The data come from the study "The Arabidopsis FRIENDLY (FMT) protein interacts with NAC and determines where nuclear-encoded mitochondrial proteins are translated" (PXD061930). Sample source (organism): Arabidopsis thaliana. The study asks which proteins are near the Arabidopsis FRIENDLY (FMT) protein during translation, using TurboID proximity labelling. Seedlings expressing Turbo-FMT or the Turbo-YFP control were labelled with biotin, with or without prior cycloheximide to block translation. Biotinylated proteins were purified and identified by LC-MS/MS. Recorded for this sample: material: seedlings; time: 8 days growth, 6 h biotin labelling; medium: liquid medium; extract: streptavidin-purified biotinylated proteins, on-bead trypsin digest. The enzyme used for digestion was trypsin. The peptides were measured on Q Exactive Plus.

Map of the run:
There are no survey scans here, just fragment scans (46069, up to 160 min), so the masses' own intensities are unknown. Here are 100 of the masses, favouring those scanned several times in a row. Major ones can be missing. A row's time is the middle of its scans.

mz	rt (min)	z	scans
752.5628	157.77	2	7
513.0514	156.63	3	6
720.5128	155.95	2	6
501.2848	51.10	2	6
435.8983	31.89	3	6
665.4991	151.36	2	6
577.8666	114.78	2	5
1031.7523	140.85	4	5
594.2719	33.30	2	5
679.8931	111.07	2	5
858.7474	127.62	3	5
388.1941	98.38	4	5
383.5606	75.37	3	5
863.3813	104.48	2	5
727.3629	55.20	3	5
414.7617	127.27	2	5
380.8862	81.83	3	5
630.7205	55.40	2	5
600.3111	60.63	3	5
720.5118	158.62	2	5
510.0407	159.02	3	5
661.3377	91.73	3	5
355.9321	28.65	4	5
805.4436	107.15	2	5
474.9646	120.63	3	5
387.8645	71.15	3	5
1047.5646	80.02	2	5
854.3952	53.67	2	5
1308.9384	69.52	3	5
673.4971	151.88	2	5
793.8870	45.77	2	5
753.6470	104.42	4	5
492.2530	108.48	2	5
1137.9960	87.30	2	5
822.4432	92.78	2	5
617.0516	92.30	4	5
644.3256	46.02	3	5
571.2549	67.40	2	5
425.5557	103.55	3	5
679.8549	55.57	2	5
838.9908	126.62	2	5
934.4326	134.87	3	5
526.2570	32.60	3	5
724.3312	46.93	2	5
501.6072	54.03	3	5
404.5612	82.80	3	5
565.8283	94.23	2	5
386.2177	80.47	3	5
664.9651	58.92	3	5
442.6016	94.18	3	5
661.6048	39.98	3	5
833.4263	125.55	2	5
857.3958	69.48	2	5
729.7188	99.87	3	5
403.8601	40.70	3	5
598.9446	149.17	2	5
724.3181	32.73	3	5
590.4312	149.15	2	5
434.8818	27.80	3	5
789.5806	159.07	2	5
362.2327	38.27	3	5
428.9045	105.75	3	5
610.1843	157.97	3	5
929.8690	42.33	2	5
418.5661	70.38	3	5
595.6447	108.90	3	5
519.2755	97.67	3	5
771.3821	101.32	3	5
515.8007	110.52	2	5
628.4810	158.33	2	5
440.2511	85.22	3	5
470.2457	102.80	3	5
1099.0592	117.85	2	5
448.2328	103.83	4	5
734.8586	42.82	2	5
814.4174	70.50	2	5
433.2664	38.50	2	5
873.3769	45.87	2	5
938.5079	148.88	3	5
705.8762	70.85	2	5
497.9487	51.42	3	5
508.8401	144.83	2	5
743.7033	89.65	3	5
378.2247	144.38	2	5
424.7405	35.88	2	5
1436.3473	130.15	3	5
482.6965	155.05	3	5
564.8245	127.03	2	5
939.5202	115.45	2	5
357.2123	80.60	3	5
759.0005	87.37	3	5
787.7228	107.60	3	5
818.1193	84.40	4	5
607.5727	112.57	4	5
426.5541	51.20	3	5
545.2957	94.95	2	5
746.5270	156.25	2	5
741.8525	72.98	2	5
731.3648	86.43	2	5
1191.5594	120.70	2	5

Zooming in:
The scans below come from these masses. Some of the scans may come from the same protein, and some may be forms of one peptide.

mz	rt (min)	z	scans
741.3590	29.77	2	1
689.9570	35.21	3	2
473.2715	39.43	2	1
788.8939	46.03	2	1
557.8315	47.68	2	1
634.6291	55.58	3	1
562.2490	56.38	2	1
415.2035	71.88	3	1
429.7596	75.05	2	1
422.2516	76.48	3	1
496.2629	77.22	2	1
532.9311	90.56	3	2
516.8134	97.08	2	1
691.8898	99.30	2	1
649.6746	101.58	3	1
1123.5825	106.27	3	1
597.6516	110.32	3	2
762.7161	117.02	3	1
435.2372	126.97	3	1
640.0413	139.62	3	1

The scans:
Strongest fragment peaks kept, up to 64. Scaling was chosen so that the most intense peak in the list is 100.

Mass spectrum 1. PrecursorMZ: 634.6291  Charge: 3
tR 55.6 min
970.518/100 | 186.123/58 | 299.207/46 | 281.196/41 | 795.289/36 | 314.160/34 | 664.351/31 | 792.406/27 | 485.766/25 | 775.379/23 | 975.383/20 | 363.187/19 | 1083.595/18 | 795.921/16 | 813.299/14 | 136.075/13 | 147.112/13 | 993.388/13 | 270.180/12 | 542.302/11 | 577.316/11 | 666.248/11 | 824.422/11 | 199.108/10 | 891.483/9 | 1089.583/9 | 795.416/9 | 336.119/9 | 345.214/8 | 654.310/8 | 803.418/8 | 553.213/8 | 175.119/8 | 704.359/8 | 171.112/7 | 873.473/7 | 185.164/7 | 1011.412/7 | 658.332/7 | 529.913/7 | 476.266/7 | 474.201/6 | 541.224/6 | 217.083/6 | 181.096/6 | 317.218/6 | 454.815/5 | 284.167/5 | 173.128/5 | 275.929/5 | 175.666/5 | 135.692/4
Call: EDGSSHAEPTVQSTISEK (90%)
From: PX domain-containing protein EREL1 (EREL1, F4JTJ2)
Fragment ions: {"147.11": "y_1", "217.08": "a_2", "363.19": "y_3", "476.27": "y_4", "577.32": "y_5", "664.35": "y_6", "666.25": "b_7-18", "775.38": "y_7-17", "792.41": "y_7", "795.29": "b_8-18", "813.30": "b_8", "873.47": "y_8-18", "891.48": "y_8", "993.39": "b_10-18", "1011.41": "b_10", "1089.58": "y_10"}
Probably mixed in: GKLPEGQEIAVK [z=2] - b_2 186.12, b_3 299.21, y_3 317.22, y_9 970.52, y_10 1083.60

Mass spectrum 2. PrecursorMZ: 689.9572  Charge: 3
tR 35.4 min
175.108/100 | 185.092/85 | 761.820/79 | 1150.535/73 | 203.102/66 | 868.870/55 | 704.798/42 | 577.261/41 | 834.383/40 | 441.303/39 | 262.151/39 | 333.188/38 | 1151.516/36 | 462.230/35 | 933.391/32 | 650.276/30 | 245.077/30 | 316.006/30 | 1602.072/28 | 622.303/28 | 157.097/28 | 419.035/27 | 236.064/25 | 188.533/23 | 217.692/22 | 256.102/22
Call: TTEDVNEENSDEKDEASR (99%)
From: PX domain-containing protein EREL1 (EREL1, F4JTJ2)
Fragment ions: {"175.11": "a_2", "185.09": "b_2-18", "203.10": "b_2", "245.08": "internal ED", "262.15": "y_2", "333.19": "y_3", "462.23": "y_4", "577.26": "y_5", "704.80": "y_12^2+", "761.82": "y_13^2+", "834.38": "y_7", "868.87": "y_15^2+", "933.39": "y_16^2+"}

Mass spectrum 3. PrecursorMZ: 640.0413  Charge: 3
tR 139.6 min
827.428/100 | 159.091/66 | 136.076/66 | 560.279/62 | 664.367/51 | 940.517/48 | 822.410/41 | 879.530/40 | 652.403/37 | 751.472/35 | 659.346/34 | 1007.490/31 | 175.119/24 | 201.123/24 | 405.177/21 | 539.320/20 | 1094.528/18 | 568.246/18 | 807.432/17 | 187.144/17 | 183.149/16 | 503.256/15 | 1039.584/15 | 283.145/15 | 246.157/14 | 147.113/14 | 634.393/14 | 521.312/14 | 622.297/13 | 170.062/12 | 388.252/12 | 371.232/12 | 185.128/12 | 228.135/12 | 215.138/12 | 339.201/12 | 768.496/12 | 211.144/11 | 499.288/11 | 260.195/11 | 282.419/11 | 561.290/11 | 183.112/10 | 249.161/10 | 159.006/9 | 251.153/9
Call: LPLQSIVQVLYFEQLK (99%)
From: BTB/POZ domain-containing protein At5g48800 (At5g48800, Q9FKB6)
Fragment ions: {"136.08": "imm. Y", "147.11": "y_1", "183.11": "internal SI-18", "183.15": "a_2", "201.12": "internal SI", "211.14": "b_2", "228.14": "internal VQ", "260.20": "y_2", "339.20": "internal PLQ", "371.23": "y_3-17", "388.25": "y_3", "405.18": "internal FEQ", "499.29": "y_4-18", "521.31": "b_5-18", "539.32": "b_5", "634.39": "b_6-18", "652.40": "b_6", "664.37": "y_5", "751.47": "b_7", "827.43": "y_6", "879.53": "b_8", "940.52": "y_7", "1039.58": "y_8"}

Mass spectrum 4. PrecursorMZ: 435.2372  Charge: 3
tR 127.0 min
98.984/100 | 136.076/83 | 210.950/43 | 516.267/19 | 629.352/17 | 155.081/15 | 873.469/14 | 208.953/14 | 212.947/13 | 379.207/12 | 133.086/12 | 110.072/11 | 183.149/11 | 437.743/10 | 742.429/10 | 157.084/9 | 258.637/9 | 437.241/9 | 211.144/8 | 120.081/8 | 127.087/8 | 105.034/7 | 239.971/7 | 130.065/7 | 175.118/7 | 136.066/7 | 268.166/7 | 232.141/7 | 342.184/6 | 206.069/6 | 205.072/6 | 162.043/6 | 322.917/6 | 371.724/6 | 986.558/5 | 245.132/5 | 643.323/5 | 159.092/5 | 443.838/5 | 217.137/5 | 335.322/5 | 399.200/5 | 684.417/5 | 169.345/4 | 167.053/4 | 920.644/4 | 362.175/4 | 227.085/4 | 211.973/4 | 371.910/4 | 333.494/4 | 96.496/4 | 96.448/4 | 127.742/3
Call: YGPLMLLHFGR (99%)
From: Indoleacetaldoxime dehydratase (CYP71A13, O49342) (or a close relative)
Fragment ions: {"110.07": "imm. H", "120.08": "imm. F", "136.08": "imm. Y", "175.12": "y_1", "232.14": "y_2", "258.64": "y_4^2+", "268.17": "internal GPL", "342.18": "internal PLM", "371.72": "y_6^2+", "379.21": "y_3", "437.24": "y_7^2+", "516.27": "y_4", "629.35": "y_5", "742.43": "y_6", "873.47": "y_7", "986.56": "y_8"}

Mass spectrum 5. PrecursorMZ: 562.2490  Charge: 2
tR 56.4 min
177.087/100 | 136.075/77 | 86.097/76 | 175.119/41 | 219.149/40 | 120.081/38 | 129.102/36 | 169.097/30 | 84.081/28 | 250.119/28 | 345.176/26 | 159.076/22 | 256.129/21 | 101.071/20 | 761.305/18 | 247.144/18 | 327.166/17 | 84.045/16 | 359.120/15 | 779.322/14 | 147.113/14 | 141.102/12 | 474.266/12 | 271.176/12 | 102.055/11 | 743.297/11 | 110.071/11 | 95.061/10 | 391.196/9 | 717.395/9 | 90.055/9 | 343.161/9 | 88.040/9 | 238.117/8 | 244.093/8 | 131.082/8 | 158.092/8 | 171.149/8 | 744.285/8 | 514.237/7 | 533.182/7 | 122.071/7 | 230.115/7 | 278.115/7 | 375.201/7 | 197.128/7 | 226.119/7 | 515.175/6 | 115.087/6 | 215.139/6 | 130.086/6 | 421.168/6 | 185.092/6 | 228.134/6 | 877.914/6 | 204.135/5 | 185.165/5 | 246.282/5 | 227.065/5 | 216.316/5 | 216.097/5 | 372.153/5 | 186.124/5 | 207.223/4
Call: FVQDDSSPASA (98%)
From: Protein AIG2 A (AIG2A, P54121)
Fragment ions: {"84.05": "imm. Q-17", "88.04": "imm. D", "90.06": "y_1", "101.07": "imm. Q", "120.08": "imm. F", "159.08": "y_2-18", "177.09": "y_2", "219.15": "a_2", "230.12": "y_3-18", "238.12": "internal SPA-18", "247.14": "b_2", "256.13": "internal SPA", "327.17": "y_4-18", "343.16": "internal VQD", "345.18": "y_4", "359.12": "internal QDD", "375.20": "b_3", "761.31": "b_7-18", "779.32": "b_7"}

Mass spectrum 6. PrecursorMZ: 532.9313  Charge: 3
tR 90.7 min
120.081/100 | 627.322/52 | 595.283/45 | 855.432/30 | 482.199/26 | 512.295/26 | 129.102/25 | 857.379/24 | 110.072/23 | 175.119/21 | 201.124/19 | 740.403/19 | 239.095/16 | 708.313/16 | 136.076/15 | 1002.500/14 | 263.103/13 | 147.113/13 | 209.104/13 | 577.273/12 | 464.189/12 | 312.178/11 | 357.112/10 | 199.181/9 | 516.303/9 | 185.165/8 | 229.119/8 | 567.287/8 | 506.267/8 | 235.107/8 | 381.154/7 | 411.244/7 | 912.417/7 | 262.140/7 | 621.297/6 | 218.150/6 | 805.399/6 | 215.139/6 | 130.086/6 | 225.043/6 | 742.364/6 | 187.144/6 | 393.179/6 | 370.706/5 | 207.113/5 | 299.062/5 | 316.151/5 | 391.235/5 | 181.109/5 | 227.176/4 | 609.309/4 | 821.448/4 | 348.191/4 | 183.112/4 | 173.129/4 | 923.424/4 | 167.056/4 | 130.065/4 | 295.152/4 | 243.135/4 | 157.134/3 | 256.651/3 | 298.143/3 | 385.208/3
Call: HAGDTLFDIDTVHR (99%)
From: BTB/POZ domain-containing protein At5g48800 (At5g48800, Q9FKB6)
Fragment ions: {"110.07": "imm. H", "120.08": "imm. F", "173.13": "internal TV-28", "175.12": "y_1", "181.11": "a_2", "183.11": "internal TV-18", "187.14": "internal TL-28", "201.12": "internal TV", "209.10": "b_2", "215.14": "internal TL", "229.12": "internal DI", "235.11": "internal FD-28", "256.65": "y_4^2+", "263.10": "internal FD", "295.15": "y_2-17", "298.14": "b_6^2+", "312.18": "y_2", "316.15": "internal DTV", "370.71": "y_6^2+", "381.15": "b_4", "411.24": "y_3", "464.19": "b_5-18", "482.20": "b_5", "512.30": "y_4", "567.29": "a_6", "577.27": "b_6-18", "595.28": "b_6", "609.31": "y_5-18", "627.32": "y_5", "740.40": "y_6", "855.43": "y_7", "857.38": "b_8", "1002.50": "y_8"}

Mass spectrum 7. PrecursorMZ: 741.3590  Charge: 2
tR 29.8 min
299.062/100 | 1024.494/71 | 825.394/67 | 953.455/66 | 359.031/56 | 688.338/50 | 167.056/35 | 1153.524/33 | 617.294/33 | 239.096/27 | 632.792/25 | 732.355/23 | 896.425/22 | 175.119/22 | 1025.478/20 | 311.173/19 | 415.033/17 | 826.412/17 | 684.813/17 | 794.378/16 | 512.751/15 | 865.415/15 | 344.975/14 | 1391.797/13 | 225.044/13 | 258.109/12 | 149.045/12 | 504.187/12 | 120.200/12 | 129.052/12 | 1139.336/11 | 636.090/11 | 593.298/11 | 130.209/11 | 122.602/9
Call: LSQEAGAHAAQNER (99%)
From: BTB/POZ domain-containing protein At5g48800 (At5g48800, Q9FKB6)
Fragment ions: {"175.12": "y_1", "258.11": "internal QE", "311.17": "b_3-18", "512.75": "y_10^2+", "617.29": "y_5", "632.79": "y_12-17^2+", "684.81": "y_13^2+", "688.34": "y_6", "732.36": "parent-18^2+", "794.38": "b_8", "825.39": "y_7", "865.42": "b_9", "896.43": "y_8", "953.46": "y_9", "1024.49": "y_10", "1153.52": "y_11"}

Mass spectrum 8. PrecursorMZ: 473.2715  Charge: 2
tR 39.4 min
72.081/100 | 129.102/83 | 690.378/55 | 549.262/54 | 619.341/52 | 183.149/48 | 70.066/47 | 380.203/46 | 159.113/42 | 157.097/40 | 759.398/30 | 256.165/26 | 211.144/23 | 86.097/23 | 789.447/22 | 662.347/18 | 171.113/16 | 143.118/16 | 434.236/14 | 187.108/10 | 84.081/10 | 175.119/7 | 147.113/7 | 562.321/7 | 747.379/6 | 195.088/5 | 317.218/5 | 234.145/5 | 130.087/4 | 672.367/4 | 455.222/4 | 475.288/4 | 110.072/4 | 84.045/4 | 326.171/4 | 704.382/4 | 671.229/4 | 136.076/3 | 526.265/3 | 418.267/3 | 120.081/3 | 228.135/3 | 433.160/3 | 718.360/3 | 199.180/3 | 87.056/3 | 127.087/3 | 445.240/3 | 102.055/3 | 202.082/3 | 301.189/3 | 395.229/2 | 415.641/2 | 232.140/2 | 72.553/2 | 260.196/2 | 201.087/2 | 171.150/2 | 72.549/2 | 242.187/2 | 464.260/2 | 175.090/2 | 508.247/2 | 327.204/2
Call: GVVAGSGTGLK (99%)
From: Kinase family with ARM repeat domain-containing protein (CTEXP, F4II29)
Fragment ions: {"72.08": "imm. V", "84.08": "imm. K-17", "86.10": "imm. L/I", "129.10": "a_2", "130.09": "y_1-17", "143.12": "internal VA-28", "147.11": "y_1", "157.10": "b_2", "171.11": "internal VA", "202.08": "internal GSG", "228.14": "internal VAG", "242.19": "y_2-18", "256.17": "b_3", "260.20": "y_2", "317.22": "y_3", "327.20": "b_4", "395.23": "y_9^2+", "418.27": "y_4", "475.29": "y_5", "562.32": "y_6", "619.34": "y_7", "672.37": "y_8-18", "690.38": "y_8", "789.45": "y_9"}

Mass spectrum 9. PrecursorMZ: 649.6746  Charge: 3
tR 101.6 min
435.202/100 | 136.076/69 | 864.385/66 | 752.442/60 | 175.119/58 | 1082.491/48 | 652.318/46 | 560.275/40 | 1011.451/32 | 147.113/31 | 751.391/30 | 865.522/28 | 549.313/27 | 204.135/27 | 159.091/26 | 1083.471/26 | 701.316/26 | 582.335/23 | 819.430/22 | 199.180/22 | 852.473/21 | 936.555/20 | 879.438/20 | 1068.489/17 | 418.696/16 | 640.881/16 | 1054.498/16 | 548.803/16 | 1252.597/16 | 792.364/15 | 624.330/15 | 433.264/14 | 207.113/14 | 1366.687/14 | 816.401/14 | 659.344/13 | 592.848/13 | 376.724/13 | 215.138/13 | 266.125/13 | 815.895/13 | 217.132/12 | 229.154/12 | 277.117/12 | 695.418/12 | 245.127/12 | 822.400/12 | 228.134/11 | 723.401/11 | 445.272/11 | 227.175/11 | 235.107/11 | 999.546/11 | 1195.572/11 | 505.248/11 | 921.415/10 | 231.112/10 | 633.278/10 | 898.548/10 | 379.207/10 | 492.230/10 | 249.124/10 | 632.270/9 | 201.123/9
Call: ATQRDEYFALGLHQIGK (99%)
From: Kinase family with ARM repeat domain-containing protein (CTEXP, F4II29)
Fragment ions: {"136.08": "imm. Y", "147.11": "y_1", "204.14": "y_2", "376.72": "y_7^2+", "379.21": "internal LHQ", "433.26": "y_8^2+", "445.27": "y_4", "582.34": "y_5", "695.42": "y_6", "701.32": "b_6", "752.44": "y_7", "815.90": "b_14^2+", "816.40": "b_14^2+ isotope", "864.39": "b_7", "865.52": "y_8", "879.44": "y_15-17^2+", "936.56": "y_9", "1011.45": "b_8", "1054.50": "a_9", "1082.49": "b_9", "1195.57": "b_10", "1252.60": "b_11"}

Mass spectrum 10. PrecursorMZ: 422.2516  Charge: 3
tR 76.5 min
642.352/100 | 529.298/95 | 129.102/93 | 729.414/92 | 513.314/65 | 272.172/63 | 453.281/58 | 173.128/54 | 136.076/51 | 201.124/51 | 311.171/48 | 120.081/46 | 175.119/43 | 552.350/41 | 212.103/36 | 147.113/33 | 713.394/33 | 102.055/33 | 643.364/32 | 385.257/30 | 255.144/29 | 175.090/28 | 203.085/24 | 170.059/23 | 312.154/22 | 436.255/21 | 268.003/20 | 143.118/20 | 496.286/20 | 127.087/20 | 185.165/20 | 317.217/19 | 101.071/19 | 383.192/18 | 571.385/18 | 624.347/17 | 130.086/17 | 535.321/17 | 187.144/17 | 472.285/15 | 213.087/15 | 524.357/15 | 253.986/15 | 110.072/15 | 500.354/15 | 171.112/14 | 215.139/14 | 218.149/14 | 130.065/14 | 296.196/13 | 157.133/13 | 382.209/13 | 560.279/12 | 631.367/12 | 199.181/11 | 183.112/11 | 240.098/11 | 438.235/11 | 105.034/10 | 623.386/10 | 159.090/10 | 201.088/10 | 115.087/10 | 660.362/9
Call: KLPNVAEQLPR (99%)
From: Kinase family with ARM repeat domain-containing protein (CTEXP, F4II29)
Fragment ions: {"101.07": "imm. Q", "102.06": "imm. E", "175.12": "y_1", "255.14": "y_2-17", "272.17": "y_2", "311.17": "internal PNV", "382.21": "internal PNVA", "385.26": "y_3", "436.26": "b_4-17", "453.28": "b_4", "496.29": "y_4-17", "513.31": "y_4", "524.36": "a_5", "535.32": "b_5-17", "552.35": "b_5", "623.39": "b_6", "624.35": "y_5-18", "642.35": "y_5", "713.39": "y_6"}

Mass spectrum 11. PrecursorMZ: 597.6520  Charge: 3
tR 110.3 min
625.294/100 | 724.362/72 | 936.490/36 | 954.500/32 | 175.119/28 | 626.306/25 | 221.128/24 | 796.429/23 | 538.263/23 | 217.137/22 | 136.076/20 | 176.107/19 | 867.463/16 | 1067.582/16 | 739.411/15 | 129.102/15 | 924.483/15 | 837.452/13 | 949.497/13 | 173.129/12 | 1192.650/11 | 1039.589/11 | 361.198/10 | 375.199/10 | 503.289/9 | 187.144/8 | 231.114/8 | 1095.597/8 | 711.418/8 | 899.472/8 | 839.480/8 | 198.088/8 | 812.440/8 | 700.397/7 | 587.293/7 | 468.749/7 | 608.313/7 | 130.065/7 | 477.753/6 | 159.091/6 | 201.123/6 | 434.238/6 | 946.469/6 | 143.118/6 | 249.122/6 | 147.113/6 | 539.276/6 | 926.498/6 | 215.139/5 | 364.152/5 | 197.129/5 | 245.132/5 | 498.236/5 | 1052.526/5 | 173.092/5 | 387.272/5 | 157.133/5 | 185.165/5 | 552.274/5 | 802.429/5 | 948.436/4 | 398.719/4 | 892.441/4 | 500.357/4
Call: GVRPESIGASLVSYAER (99%)
From: BTB/POZ domain-containing protein At5g48800 (At5g48800, Q9FKB6)
Fragment ions: {"129.10": "a_2", "136.08": "imm. Y", "173.13": "internal SI-28", "175.12": "y_1", "201.12": "internal SI", "361.20": "b_7-18^2+", "364.15": "internal YAE", "375.20": "y_3", "398.72": "b_8^2+", "434.24": "b_9^2+", "468.75": "b_10-18^2+", "477.75": "b_10^2+", "538.26": "y_4", "608.31": "b_6-18", "625.29": "y_5", "711.42": "a_7", "724.36": "y_6", "739.41": "b_7", "796.43": "b_8", "837.45": "y_7", "867.46": "b_9", "924.48": "y_8", "936.49": "b_10-18", "954.50": "b_10", "1039.59": "a_11", "1052.53": "y_10", "1067.58": "b_11"}

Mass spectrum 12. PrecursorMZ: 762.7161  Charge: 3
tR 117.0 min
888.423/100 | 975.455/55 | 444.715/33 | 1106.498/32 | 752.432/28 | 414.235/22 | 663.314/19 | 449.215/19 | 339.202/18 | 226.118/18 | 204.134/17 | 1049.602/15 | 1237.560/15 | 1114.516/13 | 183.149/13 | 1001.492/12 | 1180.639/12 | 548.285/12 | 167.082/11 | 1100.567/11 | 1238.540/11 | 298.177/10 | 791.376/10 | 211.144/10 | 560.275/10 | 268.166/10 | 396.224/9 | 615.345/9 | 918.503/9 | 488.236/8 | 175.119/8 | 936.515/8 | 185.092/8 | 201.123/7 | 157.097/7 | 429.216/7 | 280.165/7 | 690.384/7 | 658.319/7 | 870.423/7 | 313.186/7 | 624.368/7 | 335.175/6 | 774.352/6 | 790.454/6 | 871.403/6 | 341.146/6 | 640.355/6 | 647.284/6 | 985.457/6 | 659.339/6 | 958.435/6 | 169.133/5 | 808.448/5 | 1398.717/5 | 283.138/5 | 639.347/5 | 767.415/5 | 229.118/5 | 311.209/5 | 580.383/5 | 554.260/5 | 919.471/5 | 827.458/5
Call: GDKLPLGAPSLMMSPQDVNMGK (99%)
From: Oil body-associated protein 2A (OBAP2A, Q941A4)
Fragment ions: {"157.10": "internal PS-28", "167.08": "internal PS-18", "183.15": "internal LP-28", "185.09": "internal PS", "201.12": "internal SL", "204.13": "y_2", "211.14": "internal LP", "226.12": "internal PQ", "268.17": "internal PLG", "280.17": "internal PSL-18", "283.14": "b_3-18", "298.18": "internal PSL", "335.18": "y_3", "339.20": "internal PLGA", "341.15": "internal PQD", "396.22": "b_4-18", "414.24": "b_4", "429.22": "internal PSLM", "444.72": "y_8^2+", "449.22": "y_4", "488.24": "y_9^2+", "548.29": "y_5", "554.26": "internal PQDVN", "624.37": "b_6", "663.31": "y_6", "752.43": "b_8", "774.35": "y_7-17", "791.38": "y_7", "870.42": "y_8-18", "871.40": "y_8-17", "888.42": "y_8", "918.50": "b_10-18", "919.47": "b_18^2+", "936.52": "b_10", "958.44": "y_9-17", "975.46": "y_9", "1049.60": "b_11", "1106.50": "y_10", "1180.64": "b_12", "1398.72": "b_14"}

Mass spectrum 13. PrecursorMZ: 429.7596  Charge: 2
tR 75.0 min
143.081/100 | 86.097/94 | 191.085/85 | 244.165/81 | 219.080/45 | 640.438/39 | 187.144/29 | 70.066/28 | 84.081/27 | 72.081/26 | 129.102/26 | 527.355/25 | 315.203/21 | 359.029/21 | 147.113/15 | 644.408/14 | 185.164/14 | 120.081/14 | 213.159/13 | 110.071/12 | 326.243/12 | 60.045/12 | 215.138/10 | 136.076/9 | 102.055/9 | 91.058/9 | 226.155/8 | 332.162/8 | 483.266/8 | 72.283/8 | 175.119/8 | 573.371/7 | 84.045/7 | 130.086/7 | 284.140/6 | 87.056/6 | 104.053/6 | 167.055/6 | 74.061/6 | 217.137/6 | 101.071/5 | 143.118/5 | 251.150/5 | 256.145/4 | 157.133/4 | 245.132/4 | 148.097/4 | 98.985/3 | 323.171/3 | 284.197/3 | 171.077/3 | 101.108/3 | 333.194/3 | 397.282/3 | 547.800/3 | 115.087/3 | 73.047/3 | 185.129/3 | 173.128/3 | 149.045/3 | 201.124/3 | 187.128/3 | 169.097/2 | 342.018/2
Call: SMLVLAPK (99%)
From: Kinase family with ARM repeat domain-containing protein (CTEXP, F4II29)
Fragment ions: {"60.05": "a_1", "70.07": "imm. P", "72.08": "imm. V", "84.08": "imm. K-17", "86.10": "imm. L/I", "101.11": "imm. K", "104.05": "imm. M", "129.10": "y_1-18", "130.09": "y_1-17", "147.11": "y_1", "157.13": "internal LA-28", "169.10": "internal AP", "185.13": "internal LA", "185.16": "internal LV-28", "191.09": "a_2", "213.16": "internal LV", "217.14": "internal ML-28", "219.08": "b_2", "226.16": "y_2-18", "244.17": "y_2", "245.13": "internal ML", "284.20": "internal VLA", "315.20": "y_3", "326.24": "internal LVL", "332.16": "b_3", "397.28": "internal LVLA", "527.36": "y_5", "640.44": "y_6"}

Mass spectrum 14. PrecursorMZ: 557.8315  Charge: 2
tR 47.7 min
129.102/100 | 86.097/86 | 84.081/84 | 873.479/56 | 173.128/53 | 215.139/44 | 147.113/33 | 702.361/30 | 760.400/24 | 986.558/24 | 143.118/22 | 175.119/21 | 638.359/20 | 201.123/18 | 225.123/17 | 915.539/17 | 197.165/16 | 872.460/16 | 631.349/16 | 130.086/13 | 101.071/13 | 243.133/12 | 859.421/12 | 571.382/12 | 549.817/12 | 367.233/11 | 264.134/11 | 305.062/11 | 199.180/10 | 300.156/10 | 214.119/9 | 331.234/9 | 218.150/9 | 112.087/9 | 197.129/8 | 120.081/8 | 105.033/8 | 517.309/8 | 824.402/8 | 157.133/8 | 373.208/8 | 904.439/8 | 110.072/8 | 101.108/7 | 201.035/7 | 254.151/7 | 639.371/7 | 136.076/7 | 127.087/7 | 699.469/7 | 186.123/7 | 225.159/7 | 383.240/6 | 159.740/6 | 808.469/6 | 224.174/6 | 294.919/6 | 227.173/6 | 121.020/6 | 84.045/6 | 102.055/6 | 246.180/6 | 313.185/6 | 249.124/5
Call: KLLENTVAAR (99%)
From: PX domain-containing protein EREL1 (EREL1, F4JTJ2)
Fragment ions: {"84.05": "imm. E-18", "84.08": "imm. K-17", "86.10": "imm. L/I", "101.11": "a_1", "102.06": "imm. E", "112.09": "imm. R-17", "175.12": "y_1", "224.17": "b_2-18", "225.16": "b_2-17", "517.31": "y_5", "631.35": "y_6", "760.40": "y_7", "873.48": "y_8", "986.56": "y_9"}

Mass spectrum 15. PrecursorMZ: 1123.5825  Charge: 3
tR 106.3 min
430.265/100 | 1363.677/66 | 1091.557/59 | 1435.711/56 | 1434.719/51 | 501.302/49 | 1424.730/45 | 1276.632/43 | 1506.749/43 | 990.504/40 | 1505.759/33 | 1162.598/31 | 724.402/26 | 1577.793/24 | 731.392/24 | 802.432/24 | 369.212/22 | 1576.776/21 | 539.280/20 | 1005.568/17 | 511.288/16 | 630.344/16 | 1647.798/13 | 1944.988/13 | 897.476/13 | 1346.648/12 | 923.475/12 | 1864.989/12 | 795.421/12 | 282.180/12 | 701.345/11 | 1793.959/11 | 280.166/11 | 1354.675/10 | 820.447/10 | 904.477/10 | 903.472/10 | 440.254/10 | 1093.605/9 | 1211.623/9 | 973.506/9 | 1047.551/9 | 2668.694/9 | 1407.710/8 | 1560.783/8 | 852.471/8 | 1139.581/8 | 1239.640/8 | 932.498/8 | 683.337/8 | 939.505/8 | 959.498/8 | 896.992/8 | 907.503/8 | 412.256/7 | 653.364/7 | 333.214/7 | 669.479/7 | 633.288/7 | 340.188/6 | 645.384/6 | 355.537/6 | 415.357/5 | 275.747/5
Call: GKPLEQAPLASSSSAPSLAAAASNATSTATEAPSVK (99%)
From: Kinase family with ARM repeat domain-containing protein (CTEXP, F4II29)
Fragment ions: {"282.18": "internal APL", "333.21": "y_3", "340.19": "internal PLE", "369.21": "internal PLAS", "412.26": "y_4-18", "430.27": "y_4", "501.30": "y_5", "511.29": "internal PSLAAA", "539.28": "internal PLEQA", "630.34": "y_6", "653.36": "b_6", "724.40": "b_7", "731.39": "y_7", "802.43": "y_8", "896.99": "b_19^2+", "903.47": "y_9", "904.48": "y_9 isotope", "923.48": "b_20-18^2+", "932.50": "b_20^2+", "959.50": "b_21-17^2+", "990.50": "y_10", "1005.57": "b_10", "1091.56": "y_11", "1139.58": "b_25^2+", "1162.60": "y_12", "1276.63": "y_13", "1346.65": "y_14-17", "1363.68": "y_14", "1407.71": "b_15-17", "1424.73": "b_15", "1434.72": "y_15", "1435.71": "y_15 isotope", "1505.76": "y_16", "1576.78": "y_17", "1647.80": "y_18", "1944.99": "y_21"}

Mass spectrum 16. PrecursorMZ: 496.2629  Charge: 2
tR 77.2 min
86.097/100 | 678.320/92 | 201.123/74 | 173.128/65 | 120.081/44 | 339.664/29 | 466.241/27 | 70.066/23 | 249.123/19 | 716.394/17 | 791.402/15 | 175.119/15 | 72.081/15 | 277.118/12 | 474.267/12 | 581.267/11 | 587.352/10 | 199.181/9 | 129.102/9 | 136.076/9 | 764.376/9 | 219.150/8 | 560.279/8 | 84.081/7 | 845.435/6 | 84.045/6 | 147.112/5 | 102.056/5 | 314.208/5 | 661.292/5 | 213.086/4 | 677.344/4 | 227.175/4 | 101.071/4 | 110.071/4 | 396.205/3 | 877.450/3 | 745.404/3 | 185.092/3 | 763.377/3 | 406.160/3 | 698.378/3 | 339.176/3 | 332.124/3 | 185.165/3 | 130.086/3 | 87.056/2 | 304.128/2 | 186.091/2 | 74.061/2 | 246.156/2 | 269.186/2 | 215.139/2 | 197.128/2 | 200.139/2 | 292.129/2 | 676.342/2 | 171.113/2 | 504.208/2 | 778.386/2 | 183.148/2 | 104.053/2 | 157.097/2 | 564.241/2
Call: SLLPDYQR (99%)
From: Kinase family with ARM repeat domain-containing protein (CTEXP, F4II29)
Fragment ions: {"70.07": "imm. P", "84.05": "imm. Q-17", "86.10": "imm. L/I", "101.07": "imm. Q", "136.08": "imm. Y", "173.13": "a_2", "175.12": "y_1", "185.09": "internal PD-28", "199.18": "internal LL-28", "201.12": "b_2", "213.09": "internal PD", "227.18": "internal LL", "292.13": "internal YQ", "314.21": "b_3", "339.66": "y_5^2+", "396.21": "y_6^2+", "466.24": "y_3", "504.21": "internal PDYQ", "564.24": "y_4-17", "581.27": "y_4", "661.29": "y_5-17", "678.32": "y_5", "791.40": "y_6"}

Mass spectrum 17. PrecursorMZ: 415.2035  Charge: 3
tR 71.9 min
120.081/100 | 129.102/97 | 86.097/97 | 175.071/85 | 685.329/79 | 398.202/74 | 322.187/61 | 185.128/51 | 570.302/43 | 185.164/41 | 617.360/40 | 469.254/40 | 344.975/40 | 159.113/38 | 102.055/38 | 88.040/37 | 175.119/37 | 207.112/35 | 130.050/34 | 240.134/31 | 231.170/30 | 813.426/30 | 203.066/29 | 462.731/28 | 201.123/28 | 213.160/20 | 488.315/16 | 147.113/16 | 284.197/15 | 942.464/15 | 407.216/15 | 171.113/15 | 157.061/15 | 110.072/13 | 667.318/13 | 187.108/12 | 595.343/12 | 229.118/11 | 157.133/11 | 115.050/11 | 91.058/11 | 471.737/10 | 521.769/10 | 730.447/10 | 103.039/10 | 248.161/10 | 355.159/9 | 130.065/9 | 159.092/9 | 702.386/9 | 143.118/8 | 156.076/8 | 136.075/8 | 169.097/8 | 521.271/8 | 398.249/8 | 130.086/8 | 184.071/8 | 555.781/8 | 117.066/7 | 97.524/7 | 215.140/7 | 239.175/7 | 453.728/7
Call: DSVEKDTFFR (99%)
From: Kinase family with ARM repeat domain-containing protein (CTEXP, F4II29)
Fragment ions: {"88.04": "a_1", "102.06": "imm. E", "120.08": "imm. F", "175.07": "a_2", "175.12": "y_1", "203.07": "b_2", "322.19": "y_2", "407.22": "y_6^2+", "462.73": "y_7-18^2+", "469.25": "y_3", "471.74": "y_7^2+", "521.27": "y_8^2+", "521.77": "y_8^2+ isotope", "555.78": "y_9-18^2+", "570.30": "y_4", "667.32": "y_5-18", "685.33": "y_5", "813.43": "y_6", "942.46": "y_7"}

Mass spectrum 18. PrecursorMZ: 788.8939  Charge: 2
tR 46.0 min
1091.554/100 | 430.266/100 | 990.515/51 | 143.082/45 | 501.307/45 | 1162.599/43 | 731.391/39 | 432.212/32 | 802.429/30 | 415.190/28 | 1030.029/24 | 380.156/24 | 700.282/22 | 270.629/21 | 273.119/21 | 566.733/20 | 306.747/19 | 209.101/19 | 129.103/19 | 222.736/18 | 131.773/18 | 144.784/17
Against scan 15, this peptide measures about 1791.95 Da lighter. Recurring here: that scan's y_4, y_5, y_7, y_8, y_10, y_11 and y_12.
Call: AAASNATSTATEAPSVK (99%)
From: Kinase family with ARM repeat domain-containing protein (CTEXP, F4II29)
Fragment ions: {"129.10": "y_1-18", "143.08": "b_2", "273.12": "internal ASN", "415.19": "b_5", "430.27": "y_4", "501.31": "y_5", "731.39": "y_7", "802.43": "y_8", "990.52": "y_10", "1091.55": "y_11", "1162.60": "y_12"}

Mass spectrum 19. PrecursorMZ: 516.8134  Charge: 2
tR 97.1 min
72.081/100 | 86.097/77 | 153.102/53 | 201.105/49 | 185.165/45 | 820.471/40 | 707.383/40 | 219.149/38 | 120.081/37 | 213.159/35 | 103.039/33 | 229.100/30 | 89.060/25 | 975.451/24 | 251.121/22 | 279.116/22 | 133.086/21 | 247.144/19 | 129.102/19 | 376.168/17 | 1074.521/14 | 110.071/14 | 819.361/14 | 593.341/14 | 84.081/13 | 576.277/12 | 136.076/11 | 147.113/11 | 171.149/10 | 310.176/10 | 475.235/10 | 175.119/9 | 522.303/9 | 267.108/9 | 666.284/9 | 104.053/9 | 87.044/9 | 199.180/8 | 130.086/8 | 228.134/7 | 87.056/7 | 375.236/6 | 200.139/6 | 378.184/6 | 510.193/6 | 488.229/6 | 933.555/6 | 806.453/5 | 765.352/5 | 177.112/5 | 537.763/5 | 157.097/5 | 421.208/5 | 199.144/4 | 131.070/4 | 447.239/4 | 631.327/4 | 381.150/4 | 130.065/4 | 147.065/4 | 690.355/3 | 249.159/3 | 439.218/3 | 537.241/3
Call: VLINAFTVR (99%)
From: Kinase family with ARM repeat domain-containing protein (CTEXP, F4II29)
Fragment ions: {"72.08": "imm. V", "86.10": "imm. L/I", "87.06": "imm. N", "120.08": "imm. F", "175.12": "y_1", "185.17": "a_2", "213.16": "b_2", "375.24": "y_3", "522.30": "y_4", "593.34": "y_5", "690.36": "y_6-17", "707.38": "y_6", "820.47": "y_7", "933.56": "y_8"}

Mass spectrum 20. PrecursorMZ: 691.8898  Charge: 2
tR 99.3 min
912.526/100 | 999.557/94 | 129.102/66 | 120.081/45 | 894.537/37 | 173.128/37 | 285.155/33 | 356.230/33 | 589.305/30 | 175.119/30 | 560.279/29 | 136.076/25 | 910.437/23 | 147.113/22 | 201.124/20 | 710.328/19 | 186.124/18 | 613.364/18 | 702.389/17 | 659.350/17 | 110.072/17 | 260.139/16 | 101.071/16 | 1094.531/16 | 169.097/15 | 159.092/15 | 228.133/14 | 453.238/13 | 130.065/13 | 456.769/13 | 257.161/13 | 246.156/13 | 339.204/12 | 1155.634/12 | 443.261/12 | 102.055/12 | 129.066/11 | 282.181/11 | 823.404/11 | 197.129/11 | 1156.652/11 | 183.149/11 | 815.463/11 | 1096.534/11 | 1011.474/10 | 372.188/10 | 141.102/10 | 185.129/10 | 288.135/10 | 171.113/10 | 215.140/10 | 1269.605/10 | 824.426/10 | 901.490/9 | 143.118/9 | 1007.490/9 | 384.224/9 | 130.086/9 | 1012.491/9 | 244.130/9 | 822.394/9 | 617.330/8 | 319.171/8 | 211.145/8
Call: GGLGVSPILGNVGSR (99%)
From: NOT2/NOT3/NOT5 C-terminal domain-containing protein (AN1_LOCUS836, A0A654EIE3)
Fragment ions: {"175.12": "y_1", "228.13": "b_3", "244.13": "internal GVS", "257.16": "a_4", "285.16": "b_4", "319.17": "y_3", "356.23": "a_5", "384.22": "b_5", "456.77": "y_9^2+", "589.31": "y_6", "702.39": "y_7", "815.46": "y_8", "912.53": "y_9", "999.56": "y_10", "1155.63": "y_12"}

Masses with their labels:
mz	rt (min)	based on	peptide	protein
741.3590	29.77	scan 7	LSQEAGAHAAQNER	At5g48800
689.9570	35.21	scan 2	TTEDVNEENSDEKDEASR	EREL1
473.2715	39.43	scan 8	GVVAGSGTGLK	CTEXP
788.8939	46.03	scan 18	AAASNATSTATEAPSVK	CTEXP
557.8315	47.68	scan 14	KLLENTVAAR	EREL1
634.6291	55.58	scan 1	EDGSSHAEPTVQSTISEK	EREL1
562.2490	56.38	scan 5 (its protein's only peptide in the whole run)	FVQDDSSPASA	AIG2A (rests on one peptide)
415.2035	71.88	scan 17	DSVEKDTFFR	CTEXP
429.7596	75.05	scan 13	SMLVLAPK	CTEXP
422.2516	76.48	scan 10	KLPNVAEQLPR	CTEXP
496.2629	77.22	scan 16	SLLPDYQR	CTEXP
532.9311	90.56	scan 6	HAGDTLFDIDTVHR	At5g48800
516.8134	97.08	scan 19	VLINAFTVR	CTEXP
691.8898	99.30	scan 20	GGLGVSPILGNVGSR	NOT2/NOT3/NOT5 C-terminal domain-containing protein (A0A654EIE3)
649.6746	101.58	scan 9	ATQRDEYFALGLHQIGK	CTEXP
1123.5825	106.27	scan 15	GKPLEQAPLASSSSAPSLAAAASNATSTATEAPSVK	CTEXP
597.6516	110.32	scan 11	GVRPESIGASLVSYAER	At5g48800
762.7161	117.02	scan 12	GDKLPLGAPSLMMSPQDVNMGK	OBAP2A
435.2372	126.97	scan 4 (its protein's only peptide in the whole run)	YGPLMLLHFGR	CYP71A13 (or a close relative) (rests on one peptide)
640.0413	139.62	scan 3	LPLQSIVQVLYFEQLK	At5g48800

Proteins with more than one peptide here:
- Scans 1, 2 and 14: 3 peptides of PX domain-containing protein EREL1 (EREL1, F4JTJ2). These scans cover residues 486-503, 575-584 and 701-718 of its 723 residues.
- Scans 3, 6, 7 and 11: 4 peptides of BTB/POZ domain-containing protein At5g48800 (At5g48800, Q9FKB6). These scans cover residues 244-260, 335-348 and 455-484 of its 614 residues.
- Scans 8, 9, 10, 13, 15, 16, 17, 18 and 19: 9 peptides of Kinase family with ARM repeat domain-containing protein (CTEXP, F4II29). These scans cover residues 7-17, 123-139, 255-262, 302-322, 427-434, 482-490 and 592-627 of its 798 residues.